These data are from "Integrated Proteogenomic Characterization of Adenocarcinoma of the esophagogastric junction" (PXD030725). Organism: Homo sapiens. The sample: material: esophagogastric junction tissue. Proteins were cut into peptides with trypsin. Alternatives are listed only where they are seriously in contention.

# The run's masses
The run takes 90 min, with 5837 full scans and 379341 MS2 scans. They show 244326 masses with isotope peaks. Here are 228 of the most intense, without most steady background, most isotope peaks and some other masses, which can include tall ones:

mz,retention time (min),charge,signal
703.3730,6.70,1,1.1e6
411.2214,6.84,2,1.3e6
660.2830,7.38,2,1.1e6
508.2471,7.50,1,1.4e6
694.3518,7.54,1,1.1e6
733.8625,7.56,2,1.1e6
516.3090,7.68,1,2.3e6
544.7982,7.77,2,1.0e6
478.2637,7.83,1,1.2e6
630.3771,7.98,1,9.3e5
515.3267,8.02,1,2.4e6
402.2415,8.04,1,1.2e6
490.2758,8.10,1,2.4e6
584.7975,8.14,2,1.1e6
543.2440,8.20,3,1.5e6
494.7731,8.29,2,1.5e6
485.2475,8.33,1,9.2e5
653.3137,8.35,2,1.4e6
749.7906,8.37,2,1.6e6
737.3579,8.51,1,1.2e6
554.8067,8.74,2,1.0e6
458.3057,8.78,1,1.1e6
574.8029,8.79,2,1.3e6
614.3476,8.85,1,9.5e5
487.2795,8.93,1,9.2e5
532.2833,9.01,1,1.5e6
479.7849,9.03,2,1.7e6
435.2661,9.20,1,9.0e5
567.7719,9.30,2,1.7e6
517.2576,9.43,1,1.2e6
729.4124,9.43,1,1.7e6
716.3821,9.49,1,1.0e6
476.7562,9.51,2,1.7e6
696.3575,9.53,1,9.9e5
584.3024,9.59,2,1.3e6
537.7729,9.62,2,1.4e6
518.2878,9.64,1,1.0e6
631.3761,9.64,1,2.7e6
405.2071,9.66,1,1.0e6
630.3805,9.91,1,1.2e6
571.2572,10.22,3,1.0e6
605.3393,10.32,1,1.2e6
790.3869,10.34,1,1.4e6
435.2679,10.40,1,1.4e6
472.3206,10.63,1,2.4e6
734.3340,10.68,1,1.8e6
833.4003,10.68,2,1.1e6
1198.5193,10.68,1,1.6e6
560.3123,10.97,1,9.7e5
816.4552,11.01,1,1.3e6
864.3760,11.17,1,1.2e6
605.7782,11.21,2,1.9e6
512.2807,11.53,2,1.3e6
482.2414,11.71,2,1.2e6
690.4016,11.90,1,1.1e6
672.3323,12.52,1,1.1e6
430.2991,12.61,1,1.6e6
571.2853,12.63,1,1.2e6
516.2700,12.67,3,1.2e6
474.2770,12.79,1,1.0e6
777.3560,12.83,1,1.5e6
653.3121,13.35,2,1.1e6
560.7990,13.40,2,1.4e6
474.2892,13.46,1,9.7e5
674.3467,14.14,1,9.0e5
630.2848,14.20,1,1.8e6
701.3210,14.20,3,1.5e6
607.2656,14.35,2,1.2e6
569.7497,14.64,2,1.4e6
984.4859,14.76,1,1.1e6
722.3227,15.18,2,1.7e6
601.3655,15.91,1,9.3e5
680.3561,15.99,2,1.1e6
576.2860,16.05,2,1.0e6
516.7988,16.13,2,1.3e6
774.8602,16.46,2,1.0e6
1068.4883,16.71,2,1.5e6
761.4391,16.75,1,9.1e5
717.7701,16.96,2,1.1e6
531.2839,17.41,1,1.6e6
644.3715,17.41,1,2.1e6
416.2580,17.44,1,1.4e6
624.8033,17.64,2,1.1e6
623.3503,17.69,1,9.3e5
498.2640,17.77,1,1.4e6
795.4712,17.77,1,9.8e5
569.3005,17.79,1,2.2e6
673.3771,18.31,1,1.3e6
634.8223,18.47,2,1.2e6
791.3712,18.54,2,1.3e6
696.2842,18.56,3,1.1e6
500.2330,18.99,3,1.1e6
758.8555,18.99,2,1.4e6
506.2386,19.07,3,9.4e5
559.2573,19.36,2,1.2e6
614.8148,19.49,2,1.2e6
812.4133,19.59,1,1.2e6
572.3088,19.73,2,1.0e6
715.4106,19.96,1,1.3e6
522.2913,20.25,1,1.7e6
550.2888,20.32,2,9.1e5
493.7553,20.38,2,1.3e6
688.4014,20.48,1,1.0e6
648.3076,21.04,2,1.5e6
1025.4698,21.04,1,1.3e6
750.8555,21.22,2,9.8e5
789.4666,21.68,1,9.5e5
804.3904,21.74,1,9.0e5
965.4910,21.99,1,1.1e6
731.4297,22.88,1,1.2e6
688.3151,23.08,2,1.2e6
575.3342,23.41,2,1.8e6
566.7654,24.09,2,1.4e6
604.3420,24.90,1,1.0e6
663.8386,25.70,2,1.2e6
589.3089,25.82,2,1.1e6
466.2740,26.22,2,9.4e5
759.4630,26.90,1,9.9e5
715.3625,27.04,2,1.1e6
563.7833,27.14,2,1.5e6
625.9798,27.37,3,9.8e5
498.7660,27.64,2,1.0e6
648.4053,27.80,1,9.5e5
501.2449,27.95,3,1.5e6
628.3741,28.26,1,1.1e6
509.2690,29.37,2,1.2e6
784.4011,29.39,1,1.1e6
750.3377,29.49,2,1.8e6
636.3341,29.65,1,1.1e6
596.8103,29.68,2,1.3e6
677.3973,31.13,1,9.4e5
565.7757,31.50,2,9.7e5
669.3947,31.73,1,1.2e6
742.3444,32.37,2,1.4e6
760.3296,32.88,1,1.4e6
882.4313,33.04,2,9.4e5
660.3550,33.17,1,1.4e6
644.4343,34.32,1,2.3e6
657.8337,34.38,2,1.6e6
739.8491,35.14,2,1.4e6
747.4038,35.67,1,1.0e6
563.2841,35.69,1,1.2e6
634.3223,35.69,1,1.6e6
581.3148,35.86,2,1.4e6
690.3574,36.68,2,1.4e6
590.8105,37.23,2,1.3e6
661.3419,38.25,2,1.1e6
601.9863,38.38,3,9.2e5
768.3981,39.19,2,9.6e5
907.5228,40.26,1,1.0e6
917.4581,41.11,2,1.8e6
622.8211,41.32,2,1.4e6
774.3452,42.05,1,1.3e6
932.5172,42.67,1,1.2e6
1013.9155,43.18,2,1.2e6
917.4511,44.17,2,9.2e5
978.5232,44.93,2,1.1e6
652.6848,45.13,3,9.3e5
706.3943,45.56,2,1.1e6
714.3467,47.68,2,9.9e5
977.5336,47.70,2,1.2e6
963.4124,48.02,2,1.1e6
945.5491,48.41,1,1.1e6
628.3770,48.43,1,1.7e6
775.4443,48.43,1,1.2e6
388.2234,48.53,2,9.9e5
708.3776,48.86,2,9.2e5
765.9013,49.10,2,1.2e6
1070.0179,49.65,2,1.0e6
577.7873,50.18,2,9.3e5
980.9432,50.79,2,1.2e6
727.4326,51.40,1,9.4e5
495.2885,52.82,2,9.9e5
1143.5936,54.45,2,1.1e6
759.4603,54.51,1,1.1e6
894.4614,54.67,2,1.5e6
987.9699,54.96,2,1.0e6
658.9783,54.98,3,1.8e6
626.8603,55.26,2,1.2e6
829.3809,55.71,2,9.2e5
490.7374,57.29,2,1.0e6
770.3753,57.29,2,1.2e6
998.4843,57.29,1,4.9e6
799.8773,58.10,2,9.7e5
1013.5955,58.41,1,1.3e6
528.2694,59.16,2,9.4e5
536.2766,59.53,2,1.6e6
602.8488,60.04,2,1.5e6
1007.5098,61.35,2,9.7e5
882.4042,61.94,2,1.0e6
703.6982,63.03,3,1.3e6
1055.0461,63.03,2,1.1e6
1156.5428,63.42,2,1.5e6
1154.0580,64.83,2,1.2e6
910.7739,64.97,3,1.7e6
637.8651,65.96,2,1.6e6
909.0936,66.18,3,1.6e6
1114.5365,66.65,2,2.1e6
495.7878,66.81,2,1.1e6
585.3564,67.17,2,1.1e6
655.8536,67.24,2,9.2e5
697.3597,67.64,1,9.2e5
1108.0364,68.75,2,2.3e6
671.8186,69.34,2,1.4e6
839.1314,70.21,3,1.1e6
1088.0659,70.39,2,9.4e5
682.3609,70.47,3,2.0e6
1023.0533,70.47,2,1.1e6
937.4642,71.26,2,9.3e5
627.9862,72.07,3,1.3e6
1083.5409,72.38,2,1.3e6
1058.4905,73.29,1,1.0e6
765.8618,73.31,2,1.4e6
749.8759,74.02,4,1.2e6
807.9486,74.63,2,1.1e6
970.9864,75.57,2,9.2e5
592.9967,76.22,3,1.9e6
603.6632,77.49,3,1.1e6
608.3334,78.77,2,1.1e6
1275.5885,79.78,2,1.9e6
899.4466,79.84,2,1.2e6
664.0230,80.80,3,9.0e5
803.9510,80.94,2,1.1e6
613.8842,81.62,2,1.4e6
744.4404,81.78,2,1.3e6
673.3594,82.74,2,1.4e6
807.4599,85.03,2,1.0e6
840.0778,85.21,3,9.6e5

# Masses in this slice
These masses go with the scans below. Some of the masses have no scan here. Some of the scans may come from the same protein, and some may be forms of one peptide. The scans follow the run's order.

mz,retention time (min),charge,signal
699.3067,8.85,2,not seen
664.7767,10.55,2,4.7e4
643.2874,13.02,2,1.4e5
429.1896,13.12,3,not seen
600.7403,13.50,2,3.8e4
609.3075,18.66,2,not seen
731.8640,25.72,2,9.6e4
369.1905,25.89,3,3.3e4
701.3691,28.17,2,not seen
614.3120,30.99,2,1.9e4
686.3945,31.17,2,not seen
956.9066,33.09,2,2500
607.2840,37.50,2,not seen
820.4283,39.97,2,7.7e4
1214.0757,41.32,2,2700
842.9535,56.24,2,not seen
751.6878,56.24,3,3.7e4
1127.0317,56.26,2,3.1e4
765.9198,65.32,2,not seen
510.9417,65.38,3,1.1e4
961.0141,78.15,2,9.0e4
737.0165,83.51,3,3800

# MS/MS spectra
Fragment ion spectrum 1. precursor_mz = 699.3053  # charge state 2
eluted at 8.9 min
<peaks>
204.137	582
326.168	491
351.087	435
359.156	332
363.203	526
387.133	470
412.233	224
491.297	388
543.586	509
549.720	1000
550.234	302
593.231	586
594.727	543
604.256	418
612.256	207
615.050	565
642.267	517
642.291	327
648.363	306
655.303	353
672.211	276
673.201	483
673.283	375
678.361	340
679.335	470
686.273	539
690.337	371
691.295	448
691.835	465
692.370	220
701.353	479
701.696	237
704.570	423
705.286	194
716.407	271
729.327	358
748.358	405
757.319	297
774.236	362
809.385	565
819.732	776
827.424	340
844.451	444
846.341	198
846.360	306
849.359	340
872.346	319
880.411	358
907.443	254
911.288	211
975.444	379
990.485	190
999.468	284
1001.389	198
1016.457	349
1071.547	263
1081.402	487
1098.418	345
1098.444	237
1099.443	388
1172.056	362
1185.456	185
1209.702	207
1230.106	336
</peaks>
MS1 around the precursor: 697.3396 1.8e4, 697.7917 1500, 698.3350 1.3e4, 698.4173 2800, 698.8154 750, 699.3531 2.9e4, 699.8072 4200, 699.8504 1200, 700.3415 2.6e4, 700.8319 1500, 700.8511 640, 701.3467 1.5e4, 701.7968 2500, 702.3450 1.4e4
Ions assigned: {"y3": 412.233, "y9 2+": 549.720, "y5": 642.291, "y6": 757.319, "y7": 872.346, "y8": 1001.389, "y9-NH3": 1081.402, "y9": 1098.444}
Peptide call: VLSPEDDDDHQK
Confidence: 99%

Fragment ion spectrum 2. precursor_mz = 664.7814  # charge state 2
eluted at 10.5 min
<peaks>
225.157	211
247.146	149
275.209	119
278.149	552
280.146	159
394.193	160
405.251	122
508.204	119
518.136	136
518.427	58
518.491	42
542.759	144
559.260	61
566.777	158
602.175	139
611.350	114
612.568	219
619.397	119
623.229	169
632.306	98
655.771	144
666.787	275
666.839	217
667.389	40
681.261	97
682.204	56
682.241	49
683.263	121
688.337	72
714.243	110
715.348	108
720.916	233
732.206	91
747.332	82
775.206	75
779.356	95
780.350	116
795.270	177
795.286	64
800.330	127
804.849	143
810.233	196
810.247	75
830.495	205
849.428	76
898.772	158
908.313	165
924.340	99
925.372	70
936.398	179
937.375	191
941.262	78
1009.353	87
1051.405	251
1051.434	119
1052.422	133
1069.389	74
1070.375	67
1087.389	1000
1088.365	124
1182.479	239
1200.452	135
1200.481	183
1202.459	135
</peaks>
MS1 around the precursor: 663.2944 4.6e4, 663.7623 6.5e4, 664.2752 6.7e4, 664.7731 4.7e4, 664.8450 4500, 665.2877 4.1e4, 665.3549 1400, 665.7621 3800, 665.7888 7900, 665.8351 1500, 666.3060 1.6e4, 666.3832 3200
Ions assigned: {"b2-NH3": 225.157, "y2": 278.149, "b3": 405.251, "y4": 508.204, "y5": 623.229, "prec-H2O 2+": 655.771, "b6-H2O": 688.337, "y7": 795.286, "y8": 924.340, "b8": 936.398, "b9": 1051.434, "y9-H2O": 1069.389, "y9-NH3": 1070.375, "y9": 1087.389, "b10": 1182.479, "y10": 1200.481}
Peptide call: KIYEDGDDDMK
Confidence: 99%

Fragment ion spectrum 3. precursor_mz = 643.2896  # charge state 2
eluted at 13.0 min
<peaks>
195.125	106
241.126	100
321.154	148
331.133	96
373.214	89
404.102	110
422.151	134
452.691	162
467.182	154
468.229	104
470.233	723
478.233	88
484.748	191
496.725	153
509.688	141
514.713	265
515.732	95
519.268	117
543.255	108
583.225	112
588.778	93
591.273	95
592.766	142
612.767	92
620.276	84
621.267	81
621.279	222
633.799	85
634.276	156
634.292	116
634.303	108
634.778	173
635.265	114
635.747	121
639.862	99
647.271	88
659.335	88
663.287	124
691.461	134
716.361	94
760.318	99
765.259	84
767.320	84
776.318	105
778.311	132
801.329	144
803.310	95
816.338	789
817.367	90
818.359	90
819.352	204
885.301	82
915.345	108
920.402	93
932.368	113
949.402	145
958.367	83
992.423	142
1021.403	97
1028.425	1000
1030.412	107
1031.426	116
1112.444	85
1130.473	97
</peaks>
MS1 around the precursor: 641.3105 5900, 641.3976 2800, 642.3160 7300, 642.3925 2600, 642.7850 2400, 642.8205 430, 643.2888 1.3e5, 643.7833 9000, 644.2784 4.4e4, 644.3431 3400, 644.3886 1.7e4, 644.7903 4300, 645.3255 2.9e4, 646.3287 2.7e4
Ions assigned: {"b2-NH3": 241.126, "b6 2+": 321.154, "internal NC(cam)F": 422.151, "y3-NH3": 468.229, "b4": 470.233, "y8 2+": 514.713, "y9 2+": 592.766, "prec-H2O 2+": 634.292, "prec-NH3 2+": 634.778, "b7": 801.329, "y6": 816.338, "y8": 1028.425}
Peptide call: TRPDGNC(cam)FYR
Confidence: 99%

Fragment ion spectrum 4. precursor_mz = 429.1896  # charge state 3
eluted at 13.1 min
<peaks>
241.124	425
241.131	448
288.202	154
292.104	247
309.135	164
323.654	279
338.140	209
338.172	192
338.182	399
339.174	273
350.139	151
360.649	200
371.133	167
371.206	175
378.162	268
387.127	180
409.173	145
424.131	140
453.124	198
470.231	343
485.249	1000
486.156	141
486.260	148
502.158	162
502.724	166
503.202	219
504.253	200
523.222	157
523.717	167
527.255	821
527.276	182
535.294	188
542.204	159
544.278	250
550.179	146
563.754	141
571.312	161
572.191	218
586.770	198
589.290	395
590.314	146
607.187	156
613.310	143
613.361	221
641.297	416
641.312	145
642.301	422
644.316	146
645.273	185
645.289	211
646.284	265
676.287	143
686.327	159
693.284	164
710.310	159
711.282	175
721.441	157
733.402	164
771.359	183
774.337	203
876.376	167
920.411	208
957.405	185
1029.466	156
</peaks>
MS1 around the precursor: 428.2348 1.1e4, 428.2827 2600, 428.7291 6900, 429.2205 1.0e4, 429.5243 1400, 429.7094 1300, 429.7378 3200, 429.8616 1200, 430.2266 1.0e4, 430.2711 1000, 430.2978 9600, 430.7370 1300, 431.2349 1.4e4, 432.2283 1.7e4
Ions assigned: {"b2-NH3": 241.131, "y2": 338.182, "b4": 470.231, "y3": 485.249, "b5": 527.255, "b6": 641.297, "y4": 645.289}
Peptide call: TRPDGNC(cam)FYR
Confidence: 95%

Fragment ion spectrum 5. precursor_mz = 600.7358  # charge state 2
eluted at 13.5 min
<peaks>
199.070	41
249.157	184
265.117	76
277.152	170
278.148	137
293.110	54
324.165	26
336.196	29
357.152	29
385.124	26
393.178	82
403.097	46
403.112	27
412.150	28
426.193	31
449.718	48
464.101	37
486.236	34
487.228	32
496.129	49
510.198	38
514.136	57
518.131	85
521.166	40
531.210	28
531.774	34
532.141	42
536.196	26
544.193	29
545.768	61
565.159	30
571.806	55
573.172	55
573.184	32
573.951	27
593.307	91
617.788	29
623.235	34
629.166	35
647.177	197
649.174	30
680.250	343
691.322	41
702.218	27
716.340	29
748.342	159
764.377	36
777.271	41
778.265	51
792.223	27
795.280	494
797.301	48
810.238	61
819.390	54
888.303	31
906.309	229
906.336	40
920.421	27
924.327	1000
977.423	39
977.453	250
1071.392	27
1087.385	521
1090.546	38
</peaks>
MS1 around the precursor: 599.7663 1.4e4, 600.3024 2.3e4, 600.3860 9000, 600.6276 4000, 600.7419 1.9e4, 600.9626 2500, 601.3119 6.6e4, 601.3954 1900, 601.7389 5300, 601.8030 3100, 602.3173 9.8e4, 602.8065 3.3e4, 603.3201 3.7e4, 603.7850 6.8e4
Against scan 2, this peptide measures about 128.09 Da lighter. Recurring here: scan 2's y2, y5, y7, y8 and y9. Shifted by that mass: scan 2's b3 to 277.152 (b2 here).
Ions assigned: {"a2": 249.157, "internal YE-CO": 265.117, "b2": 277.152, "y2": 278.148, "internal YE": 293.110, "y3": 393.178, "y9 2+": 544.193, "y5": 623.235, "y6": 680.250, "y7-H2O": 777.271, "y7-NH3": 778.265, "y7": 795.280, "y8-H2O": 906.309, "y8": 924.327, "y9": 1087.385}
Peptide call: IYEDGDDDMK
Confidence: 99%

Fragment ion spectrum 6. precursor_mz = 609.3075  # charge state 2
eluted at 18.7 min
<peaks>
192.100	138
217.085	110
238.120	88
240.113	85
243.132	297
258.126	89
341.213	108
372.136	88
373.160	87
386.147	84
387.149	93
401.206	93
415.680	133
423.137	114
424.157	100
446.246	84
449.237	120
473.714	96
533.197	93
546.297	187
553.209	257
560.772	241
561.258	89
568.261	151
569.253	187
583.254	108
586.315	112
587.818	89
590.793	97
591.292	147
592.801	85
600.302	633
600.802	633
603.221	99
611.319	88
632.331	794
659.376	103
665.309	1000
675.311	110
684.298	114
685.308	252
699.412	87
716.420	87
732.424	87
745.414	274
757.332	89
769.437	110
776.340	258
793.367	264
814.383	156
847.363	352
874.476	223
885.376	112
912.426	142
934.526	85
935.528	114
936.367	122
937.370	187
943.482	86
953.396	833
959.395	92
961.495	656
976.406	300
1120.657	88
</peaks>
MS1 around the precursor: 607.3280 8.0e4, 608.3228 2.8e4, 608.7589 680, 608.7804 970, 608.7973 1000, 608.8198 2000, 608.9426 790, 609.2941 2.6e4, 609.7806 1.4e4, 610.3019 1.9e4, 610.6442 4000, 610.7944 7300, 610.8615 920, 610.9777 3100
Ions assigned: {"internal EISA": 401.206, "b5-H2O": 568.261, "b5-NH3": 569.253, "prec-H2O 2+": 600.302, "prec-NH3 2+": 600.802, "y6": 632.331, "y7": 745.414, "y8": 874.476, "y9-H2O": 943.482, "y9": 961.495}
Peptide call: QQSEISAAVER
Confidence: 75%
Probable second peptide in the scan: TYC(cam)QPC(cam)FNK, charge 2, m/z 609.26; its peaks: b4 553.209, y5 665.309, y6 793.367, y7 953.396

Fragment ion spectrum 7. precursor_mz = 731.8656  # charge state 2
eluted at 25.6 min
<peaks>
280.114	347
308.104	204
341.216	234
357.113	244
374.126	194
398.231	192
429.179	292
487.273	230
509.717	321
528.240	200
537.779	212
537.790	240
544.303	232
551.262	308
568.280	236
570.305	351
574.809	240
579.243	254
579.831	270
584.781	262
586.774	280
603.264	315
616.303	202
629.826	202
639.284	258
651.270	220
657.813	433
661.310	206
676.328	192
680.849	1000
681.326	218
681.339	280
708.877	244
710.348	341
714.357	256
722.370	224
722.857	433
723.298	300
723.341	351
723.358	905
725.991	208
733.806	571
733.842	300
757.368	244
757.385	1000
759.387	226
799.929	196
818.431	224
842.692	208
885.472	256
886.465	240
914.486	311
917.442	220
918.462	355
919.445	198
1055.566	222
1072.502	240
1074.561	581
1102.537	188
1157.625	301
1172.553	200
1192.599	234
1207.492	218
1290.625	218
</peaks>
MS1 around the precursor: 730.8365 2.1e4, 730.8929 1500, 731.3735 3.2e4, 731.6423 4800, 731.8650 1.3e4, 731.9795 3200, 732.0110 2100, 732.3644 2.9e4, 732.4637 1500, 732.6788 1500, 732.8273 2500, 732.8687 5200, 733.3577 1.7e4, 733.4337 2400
Ions assigned: none made
Peptide call: unassigned

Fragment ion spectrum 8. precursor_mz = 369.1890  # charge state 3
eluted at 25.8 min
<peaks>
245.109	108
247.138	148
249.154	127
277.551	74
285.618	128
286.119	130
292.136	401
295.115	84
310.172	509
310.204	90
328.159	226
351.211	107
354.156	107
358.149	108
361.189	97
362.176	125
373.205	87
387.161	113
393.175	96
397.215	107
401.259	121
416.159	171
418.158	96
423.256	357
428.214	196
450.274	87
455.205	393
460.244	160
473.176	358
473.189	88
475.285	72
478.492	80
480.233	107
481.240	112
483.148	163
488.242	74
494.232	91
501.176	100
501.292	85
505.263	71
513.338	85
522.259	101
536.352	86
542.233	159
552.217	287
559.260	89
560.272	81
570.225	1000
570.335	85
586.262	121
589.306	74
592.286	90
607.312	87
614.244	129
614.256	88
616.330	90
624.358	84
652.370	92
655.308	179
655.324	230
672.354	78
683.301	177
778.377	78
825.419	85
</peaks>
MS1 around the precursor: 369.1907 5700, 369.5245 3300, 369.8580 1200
Ions assigned: {"b5 2+": 285.618, "b3": 292.136, "y2": 310.172, "internal GHY": 358.149, "y3": 423.256, "b4": 455.205, "internal GHYD": 473.176, "b8 2+": 480.233, "internal YDIL": 505.263, "y4": 536.352, "a5": 542.233, "b5-H2O": 552.217, "b5": 570.225, "b6": 683.301, "b7-H2O": 778.377}
Peptide call: PGHYDILYK
Confidence: 95%

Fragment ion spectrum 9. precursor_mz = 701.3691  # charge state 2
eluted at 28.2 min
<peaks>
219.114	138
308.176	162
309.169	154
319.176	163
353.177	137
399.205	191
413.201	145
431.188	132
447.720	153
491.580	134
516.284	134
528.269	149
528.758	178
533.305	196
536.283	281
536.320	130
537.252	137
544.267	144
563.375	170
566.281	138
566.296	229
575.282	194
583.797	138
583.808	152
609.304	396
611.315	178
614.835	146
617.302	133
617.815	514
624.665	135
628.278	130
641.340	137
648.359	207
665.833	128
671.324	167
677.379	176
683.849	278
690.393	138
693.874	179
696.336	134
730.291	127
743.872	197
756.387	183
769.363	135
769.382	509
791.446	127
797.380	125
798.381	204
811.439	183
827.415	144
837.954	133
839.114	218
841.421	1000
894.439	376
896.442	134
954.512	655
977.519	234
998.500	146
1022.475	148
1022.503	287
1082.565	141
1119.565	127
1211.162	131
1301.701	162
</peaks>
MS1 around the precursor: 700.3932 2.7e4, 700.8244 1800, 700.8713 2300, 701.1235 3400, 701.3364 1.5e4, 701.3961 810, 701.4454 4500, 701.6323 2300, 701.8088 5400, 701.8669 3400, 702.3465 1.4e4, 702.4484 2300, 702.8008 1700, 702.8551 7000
Ions assigned: {"b2": 219.114, "y3": 399.205, "b4-NH3": 431.188, "b5-NH3": 544.267, "y10-NH3 2+": 583.797, "y11 2+": 665.833, "y7": 841.421, "y8": 954.512, "y9": 1082.565}
Peptide call: AFTQLSNLQSHR
Confidence: 90%

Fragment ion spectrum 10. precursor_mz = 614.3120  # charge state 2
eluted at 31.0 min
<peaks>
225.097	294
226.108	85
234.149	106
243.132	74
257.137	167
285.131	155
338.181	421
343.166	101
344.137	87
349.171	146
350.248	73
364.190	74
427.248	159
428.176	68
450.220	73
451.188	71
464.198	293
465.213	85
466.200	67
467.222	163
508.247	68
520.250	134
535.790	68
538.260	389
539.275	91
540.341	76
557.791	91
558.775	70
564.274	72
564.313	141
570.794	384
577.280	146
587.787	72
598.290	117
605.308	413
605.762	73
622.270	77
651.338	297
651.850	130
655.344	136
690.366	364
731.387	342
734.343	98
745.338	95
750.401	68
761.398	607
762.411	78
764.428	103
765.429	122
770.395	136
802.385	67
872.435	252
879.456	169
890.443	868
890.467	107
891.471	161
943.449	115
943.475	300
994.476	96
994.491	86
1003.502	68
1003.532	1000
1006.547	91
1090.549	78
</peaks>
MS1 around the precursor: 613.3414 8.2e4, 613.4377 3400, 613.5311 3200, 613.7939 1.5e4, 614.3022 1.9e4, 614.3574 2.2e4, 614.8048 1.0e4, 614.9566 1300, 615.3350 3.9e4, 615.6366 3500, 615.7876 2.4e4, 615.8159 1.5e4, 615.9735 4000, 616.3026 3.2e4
Ions assigned: {"b2": 225.097, "internal LE": 243.132, "b3": 338.181, "y3": 349.171, "y4": 464.198, "b4": 467.222, "b5-H2O": 520.250, "b5": 538.260, "y10 2+": 570.794, "y5": 577.280, "prec-H2O 2+": 605.308, "b6": 651.338, "y6": 690.366, "y7": 761.398, "b7": 764.428, "y8-H2O": 872.435, "b8": 879.456, "y8": 890.443, "b9": 994.491, "y9": 1003.532}
Peptide call: SHLEALLDDSK
Confidence: 99%

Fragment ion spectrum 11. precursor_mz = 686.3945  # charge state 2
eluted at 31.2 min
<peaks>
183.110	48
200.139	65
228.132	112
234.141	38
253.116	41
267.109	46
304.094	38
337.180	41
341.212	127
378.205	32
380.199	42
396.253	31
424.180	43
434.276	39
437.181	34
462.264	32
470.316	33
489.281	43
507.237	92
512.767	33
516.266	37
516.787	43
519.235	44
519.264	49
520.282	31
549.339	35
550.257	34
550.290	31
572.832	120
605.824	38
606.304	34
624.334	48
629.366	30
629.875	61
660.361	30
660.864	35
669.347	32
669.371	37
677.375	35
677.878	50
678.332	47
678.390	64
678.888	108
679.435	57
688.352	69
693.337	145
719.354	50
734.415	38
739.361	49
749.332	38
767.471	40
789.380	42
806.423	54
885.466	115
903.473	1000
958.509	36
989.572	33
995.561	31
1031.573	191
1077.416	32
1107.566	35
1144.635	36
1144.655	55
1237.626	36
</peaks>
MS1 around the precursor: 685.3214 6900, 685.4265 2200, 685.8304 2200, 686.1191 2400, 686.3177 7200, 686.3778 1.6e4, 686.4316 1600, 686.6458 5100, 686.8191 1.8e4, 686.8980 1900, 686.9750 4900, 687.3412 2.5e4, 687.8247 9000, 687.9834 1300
Ions assigned: {"a2": 200.139, "b2": 228.132, "y2": 234.141, "b3": 341.212, "y4": 378.205, "b9-NH3 2+": 489.281, "y5": 507.237, "b5-NH3": 549.339, "y11 2+": 572.832, "y6": 606.304, "y12 2+": 629.366, "prec-H2O 2+": 677.375, "prec-NH3 2+": 677.878, "b6": 679.435, "y7": 693.337, "y8-NH3": 789.380, "y8": 806.423, "y9-H2O": 885.466, "y9": 903.473, "y10": 1031.573, "y11": 1144.655}
Peptide call: NLLKPISVEGSSK
Confidence: 99%

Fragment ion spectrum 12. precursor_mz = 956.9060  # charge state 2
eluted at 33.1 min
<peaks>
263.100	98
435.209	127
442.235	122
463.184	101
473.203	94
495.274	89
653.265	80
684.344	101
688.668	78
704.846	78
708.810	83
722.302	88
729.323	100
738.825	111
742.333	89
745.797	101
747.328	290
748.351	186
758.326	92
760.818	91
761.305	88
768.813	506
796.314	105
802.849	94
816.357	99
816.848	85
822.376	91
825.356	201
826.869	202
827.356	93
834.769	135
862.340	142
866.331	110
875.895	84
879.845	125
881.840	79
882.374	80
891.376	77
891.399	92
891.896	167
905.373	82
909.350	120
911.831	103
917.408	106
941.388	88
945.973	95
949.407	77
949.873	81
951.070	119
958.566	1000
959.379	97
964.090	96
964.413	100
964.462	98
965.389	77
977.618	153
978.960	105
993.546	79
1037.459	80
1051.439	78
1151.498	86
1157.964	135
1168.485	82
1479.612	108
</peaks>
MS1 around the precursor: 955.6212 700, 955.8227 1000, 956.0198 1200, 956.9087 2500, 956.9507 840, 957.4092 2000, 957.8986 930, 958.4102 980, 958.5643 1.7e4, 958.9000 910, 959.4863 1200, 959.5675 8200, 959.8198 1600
Ions assigned: {"b4": 442.235, "y7-H2O": 729.323, "y7": 747.328, "b14 2+": 768.813, "b15-H2O 2+": 816.357, "b15-NH3 2+": 816.848, "b15 2+": 825.356, "y8": 862.340, "b16-NH3 2+": 882.374, "b9": 1051.439, "b13": 1479.612}
Peptide call: EKPSYDTETDPSEGLMN
Confidence: 75%

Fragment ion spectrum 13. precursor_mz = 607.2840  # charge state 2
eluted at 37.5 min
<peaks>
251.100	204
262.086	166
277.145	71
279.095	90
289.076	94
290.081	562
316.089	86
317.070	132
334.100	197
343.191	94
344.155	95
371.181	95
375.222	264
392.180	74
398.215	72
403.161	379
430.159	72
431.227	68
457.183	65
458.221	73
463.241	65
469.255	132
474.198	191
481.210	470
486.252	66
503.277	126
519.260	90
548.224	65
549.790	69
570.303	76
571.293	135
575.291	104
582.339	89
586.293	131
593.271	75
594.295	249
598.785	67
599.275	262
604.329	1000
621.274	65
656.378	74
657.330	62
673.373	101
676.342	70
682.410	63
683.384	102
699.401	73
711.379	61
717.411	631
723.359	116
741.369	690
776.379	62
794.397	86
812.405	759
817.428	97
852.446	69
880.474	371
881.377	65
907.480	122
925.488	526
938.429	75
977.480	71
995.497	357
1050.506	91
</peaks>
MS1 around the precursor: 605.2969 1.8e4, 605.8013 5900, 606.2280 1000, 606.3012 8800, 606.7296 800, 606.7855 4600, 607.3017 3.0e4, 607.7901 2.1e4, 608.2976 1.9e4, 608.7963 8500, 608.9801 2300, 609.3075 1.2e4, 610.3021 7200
Ions assigned: {"b2-H2O": 316.089, "b2": 334.100, "y3": 375.222, "internal DYL": 392.180, "internal TQVE": 458.221, "y4-NH3": 486.252, "y4": 503.277, "prec-NH3 2+": 598.785, "y5": 604.329, "y6-H2O": 699.401, "y6": 717.411, "y7": 880.474, "b7": 938.429, "y8-H2O": 977.480, "y8": 995.497}
Peptide call: W(diox)DYLTQVEK
Confidence: 90%

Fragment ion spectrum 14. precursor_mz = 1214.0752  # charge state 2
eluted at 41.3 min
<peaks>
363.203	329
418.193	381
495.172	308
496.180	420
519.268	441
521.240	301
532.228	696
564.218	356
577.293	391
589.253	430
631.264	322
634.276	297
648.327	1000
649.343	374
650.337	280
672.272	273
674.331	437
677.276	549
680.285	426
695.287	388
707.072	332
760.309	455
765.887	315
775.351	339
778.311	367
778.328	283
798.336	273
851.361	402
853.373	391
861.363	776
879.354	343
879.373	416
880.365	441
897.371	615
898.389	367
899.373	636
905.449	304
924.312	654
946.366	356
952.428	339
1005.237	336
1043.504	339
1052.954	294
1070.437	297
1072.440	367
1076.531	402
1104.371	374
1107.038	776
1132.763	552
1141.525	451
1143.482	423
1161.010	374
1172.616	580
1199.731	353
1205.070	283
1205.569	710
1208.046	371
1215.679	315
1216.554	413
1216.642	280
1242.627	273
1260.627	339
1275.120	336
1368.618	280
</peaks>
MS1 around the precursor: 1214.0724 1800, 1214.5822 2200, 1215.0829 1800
Ions assigned: {"b5": 532.228, "y5": 577.293, "y6": 648.327, "b6-H2O": 677.276, "b6": 695.287, "y15 2+": 765.887, "b7-H2O": 778.328, "b8-H2O": 879.373, "b8": 897.371, "y11": 1172.616, "prec-H2O 2+": 1205.070, "prec-NH3 2+": 1205.569, "y12-NH3": 1242.627, "b13": 1368.618}
Peptide call: ESVTDYTTPSSSLPNTVATNNTK
Confidence: 90%

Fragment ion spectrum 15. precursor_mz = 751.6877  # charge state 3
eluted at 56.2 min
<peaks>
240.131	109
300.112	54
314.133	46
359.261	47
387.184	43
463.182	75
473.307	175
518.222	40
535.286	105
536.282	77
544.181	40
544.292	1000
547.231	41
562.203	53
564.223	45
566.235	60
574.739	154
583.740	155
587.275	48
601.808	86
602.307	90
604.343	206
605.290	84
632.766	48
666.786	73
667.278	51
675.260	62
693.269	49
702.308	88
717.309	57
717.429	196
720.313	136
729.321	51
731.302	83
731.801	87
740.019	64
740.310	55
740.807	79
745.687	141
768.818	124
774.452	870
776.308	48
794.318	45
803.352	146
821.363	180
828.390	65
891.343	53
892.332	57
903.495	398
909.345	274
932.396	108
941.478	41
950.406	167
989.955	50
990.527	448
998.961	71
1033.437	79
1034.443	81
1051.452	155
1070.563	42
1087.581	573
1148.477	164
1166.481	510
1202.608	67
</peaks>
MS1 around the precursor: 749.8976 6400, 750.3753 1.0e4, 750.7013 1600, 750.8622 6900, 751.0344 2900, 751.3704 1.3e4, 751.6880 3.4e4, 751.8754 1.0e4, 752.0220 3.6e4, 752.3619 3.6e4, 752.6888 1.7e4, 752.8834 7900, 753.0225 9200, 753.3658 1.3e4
Ions assigned: {"b2-H2O": 240.131, "internal TDP": 314.133, "y3": 359.261, "internal SEGL": 387.184, "internal PSYD": 463.182, "y4": 473.307, "y10-H2O 2+": 535.286, "y10 2+": 544.292, "b10-H2O 2+": 574.739, "b10 2+": 583.740, "b5-H2O": 587.275, "y11 2+": 601.808, "y11 2+ M+1": 602.307, "y5": 604.343, "b5": 605.290, "b12-H2O 2+": 666.786, "b12-NH3 2+": 667.278, "internal PSYDTE": 693.269, "b6-H2O": 702.308, "y6": 717.429, "b6": 720.313, "b13-H2O 2+": 731.302, "b13-NH3 2+": 731.801, "b13 2+": 740.310, "b13 2+ M+1": 740.807, "prec-H2O 3+": 745.687, "b14 2+": 768.818, "y7": 774.452, "b7-H2O": 803.352, "b7": 821.363, "y8": 903.495, "b8-H2O": 932.396, "b8": 950.406, "y18-NH3 2+": 989.955, "y9": 990.527, "b9-H2O": 1033.437, "b9-H2O M+1": 1034.443, "b9": 1051.452, "y10-NH3": 1070.563, "y10": 1087.581, "b10-H2O": 1148.477, "b10": 1166.481, "y11": 1202.608}
Peptide call: EKPSYDTETDPSEGLMNVLK
Confidence: 99%

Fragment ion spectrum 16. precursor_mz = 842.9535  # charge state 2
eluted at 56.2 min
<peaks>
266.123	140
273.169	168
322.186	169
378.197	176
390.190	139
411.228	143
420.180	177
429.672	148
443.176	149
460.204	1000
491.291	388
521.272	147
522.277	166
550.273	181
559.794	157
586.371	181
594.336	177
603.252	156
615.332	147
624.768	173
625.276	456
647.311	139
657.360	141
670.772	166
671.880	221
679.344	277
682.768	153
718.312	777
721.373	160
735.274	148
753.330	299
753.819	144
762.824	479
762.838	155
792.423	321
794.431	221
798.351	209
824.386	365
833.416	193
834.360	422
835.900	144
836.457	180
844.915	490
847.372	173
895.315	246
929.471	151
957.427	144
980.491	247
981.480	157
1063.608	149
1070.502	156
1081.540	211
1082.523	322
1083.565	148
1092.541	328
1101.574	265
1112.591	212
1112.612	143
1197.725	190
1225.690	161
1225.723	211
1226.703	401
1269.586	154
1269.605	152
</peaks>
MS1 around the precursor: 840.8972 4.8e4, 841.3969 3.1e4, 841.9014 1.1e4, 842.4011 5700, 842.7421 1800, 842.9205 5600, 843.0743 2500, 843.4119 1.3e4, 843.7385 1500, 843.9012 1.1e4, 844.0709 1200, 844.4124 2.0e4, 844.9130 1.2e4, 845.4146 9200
Ions assigned: {"y4-NH3": 443.176, "y4": 460.204, "b4": 491.291, "b5-H2O": 586.371, "y7": 824.386, "y9": 980.491, "y10": 1081.540, "b11": 1225.690}
Peptide call: IYITLTGVHQVPTEN
Confidence: 50%

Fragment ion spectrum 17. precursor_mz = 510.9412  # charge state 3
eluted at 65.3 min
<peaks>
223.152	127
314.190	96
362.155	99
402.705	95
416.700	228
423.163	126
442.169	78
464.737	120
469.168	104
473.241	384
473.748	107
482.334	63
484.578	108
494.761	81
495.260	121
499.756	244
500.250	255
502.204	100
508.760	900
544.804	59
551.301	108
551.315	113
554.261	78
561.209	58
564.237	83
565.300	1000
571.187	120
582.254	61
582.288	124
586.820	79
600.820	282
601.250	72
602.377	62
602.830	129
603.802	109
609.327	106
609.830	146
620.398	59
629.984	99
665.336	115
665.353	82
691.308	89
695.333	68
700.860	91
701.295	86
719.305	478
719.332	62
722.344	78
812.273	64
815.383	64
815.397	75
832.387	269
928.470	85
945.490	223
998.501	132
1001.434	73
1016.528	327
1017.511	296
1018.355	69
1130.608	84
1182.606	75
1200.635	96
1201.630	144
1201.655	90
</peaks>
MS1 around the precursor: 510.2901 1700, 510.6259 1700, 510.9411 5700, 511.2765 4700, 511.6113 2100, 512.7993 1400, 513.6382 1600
Ions assigned: {"b7 2+": 416.700, "b4": 469.168, "b8 2+": 473.241, "b9-H2O 2+": 499.756, "b9 2+": 508.760, "b5-H2O": 564.237, "b10 2+": 565.300, "b5": 582.254, "b11 2+": 600.820, "b6-H2O": 701.295, "b6": 719.305, "b7": 832.387, "b8": 945.490, "b9-H2O": 998.501, "b9": 1016.528, "b11-H2O": 1182.606, "b11": 1200.635}
Peptide call: ESDHIHIIALAQAL
Confidence: 99%

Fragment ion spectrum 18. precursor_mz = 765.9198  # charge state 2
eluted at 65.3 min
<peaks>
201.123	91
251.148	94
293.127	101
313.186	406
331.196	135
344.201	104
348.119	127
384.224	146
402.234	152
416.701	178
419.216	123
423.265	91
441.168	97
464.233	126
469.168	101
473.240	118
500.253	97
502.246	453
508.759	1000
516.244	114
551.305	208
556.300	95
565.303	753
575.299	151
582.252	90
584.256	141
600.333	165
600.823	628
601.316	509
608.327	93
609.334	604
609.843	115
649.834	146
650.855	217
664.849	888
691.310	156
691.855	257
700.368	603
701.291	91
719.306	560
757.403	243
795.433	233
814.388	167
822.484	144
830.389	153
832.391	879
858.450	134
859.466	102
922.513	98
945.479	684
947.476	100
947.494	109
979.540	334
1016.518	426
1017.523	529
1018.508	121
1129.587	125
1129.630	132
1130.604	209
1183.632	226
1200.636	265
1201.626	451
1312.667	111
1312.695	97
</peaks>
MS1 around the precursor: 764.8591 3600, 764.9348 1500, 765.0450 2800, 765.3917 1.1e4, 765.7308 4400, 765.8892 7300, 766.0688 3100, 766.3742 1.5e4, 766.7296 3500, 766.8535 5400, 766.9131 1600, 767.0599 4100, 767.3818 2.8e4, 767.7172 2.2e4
Same neutral mass as scan 17, at another charge and at about the same time. Recurring here: scan 17's b7 2+, b8, b8 2+, b9, b9 2+, b10 2+, b11 and b11 2+.
Ions assigned: {"internal HI": 251.148, "y3-H2O": 313.186, "y3": 331.196, "y4-H2O": 384.224, "y4": 402.234, "b7 2+": 416.701, "b8-H2O 2+": 464.233, "b4": 469.168, "b8 2+": 473.240, "b9 2+": 508.759, "b10-H2O 2+": 556.300, "b10 2+": 565.303, "b5": 582.252, "b11 2+": 600.823, "b12 2+": 664.849, "a6": 691.310, "b13-NH3 2+": 691.855, "b13 2+": 700.368, "b6-H2O": 701.291, "b6": 719.306, "prec-NH3 2+": 757.403, "b7-H2O": 814.388, "b7": 832.391, "b8": 945.479, "b9": 1016.518, "b9 M+1": 1017.523, "b10": 1129.587, "b11": 1200.636}
Peptide call: ESDHIHIIALAQAL
Confidence: 99%

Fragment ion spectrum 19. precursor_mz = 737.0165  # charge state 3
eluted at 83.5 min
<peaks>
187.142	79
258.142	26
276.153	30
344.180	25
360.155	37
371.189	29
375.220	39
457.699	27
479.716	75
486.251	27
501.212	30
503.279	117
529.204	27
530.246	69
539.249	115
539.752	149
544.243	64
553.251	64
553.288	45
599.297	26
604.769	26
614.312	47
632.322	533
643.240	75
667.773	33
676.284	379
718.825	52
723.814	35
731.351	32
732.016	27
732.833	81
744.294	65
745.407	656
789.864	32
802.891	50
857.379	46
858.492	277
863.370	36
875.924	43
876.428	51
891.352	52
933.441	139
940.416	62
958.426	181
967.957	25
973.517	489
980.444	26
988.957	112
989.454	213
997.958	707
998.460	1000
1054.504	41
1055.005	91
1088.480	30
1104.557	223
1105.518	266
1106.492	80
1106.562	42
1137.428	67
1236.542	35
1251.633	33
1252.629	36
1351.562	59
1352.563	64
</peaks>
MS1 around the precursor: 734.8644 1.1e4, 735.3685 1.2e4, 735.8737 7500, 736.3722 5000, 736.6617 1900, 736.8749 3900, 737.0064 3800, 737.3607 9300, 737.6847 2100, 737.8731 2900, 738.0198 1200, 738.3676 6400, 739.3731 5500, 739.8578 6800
Ions assigned: {"a2": 187.142, "y2-H2O": 258.142, "y2": 276.153, "b3": 344.180, "internal IEQ": 371.189, "y3": 375.220, "b8 2+": 479.716, "y4-NH3": 486.251, "y4": 503.279, "internal EDFH": 529.204, "b9-H2O 2+": 544.243, "b9 2+": 553.251, "y5-H2O": 614.312, "y5": 632.322, "b11-NH3 2+": 667.773, "b11 2+": 676.284, "b12-H2O 2+": 723.814, "prec-NH3 3+": 731.351, "b12 2+": 732.833, "y6": 745.407, "b7": 857.379, "y7": 858.492, "y14 2+": 875.924, "y14 2+ M+1": 876.428, "y15 2+": 933.441, "b8-H2O": 940.416, "b8": 958.426, "y8": 973.517, "y16-H2O 2+": 988.957, "y16-NH3 2+": 989.454, "y16 2+": 997.958, "y16 2+ M+1": 998.460, "y17 2+": 1054.504, "y17 2+ M+1": 1055.005, "b9-NH3": 1088.480, "y9": 1104.557, "b10": 1236.542, "y10": 1251.633, "y10 M+1": 1252.629, "b11": 1351.562, "b11 M+1": 1352.563}
Peptide call: TIEDFHNTFMDLIEQVEK
Confidence: 99%

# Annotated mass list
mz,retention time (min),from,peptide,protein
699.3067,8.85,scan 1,VLSPEDDDDHQK,ZNF384
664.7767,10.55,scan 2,KIYEDGDDDMK,CACYBP
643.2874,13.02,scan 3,TRPDGNC(cam)FYR,OTUB1
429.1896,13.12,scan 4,TRPDGNC(cam)FYR,OTUB1
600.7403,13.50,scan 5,IYEDGDDDMK,CACYBP
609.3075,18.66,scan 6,QQSEISAAVER (uncertain),"PRRC2C, if the peptide is right"
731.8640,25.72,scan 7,no label,-
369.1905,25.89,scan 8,PGHYDILYK,OTUB1
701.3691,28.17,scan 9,AFTQLSNLQSHR,ZNF384
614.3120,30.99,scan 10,SHLEALLDDSK,OTUB1
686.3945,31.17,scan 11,NLLKPISVEGSSK,CACYBP
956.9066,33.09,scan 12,EKPSYDTETDPSEGLMN (uncertain),"CACYBP, if the peptide is right"
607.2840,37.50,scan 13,W(diox)DYLTQVEK,CACYBP
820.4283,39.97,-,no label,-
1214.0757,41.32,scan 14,ESVTDYTTPSSSLPNTVATNNTK,PRRC2C
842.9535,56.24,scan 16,IYITLTGVHQVPTEN (uncertain),"CACYBP, if the peptide is right"
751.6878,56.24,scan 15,EKPSYDTETDPSEGLMNVLK,CACYBP
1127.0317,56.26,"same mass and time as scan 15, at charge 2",EKPSYDTETDPSEGLMNVLK,CACYBP
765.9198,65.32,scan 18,ESDHIHIIALAQAL,OTUB1
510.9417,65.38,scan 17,ESDHIHIIALAQAL,OTUB1
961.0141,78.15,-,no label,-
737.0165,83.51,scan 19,TIEDFHNTFMDLIEQVEK,OTUB1

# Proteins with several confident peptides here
- Scans 1 and 9: 2 peptides of Zinc finger protein 384 (ZNF384, Q8TF68). These scans cover residues 212-223 and 383-394 of its 577 residues.
- Scans 2, 5, 11, 13 and 15: 5 peptides of Calcyclin-binding protein (CACYBP, Q9HB71). These scans cover residues 131-143, 163-171 and 177-207 of its 228 residues. Scans 12 and 16 may belong here too.
- Scans 3, 4, 8, 10, 17, 18 and 19: 5 peptides of Ubiquitin thioesterase OTUB1 (OTUB1, Q96FW1). These scans cover residues 85-94, 99-109, 134-151, 214-227 and 263-271 of its 271 residues.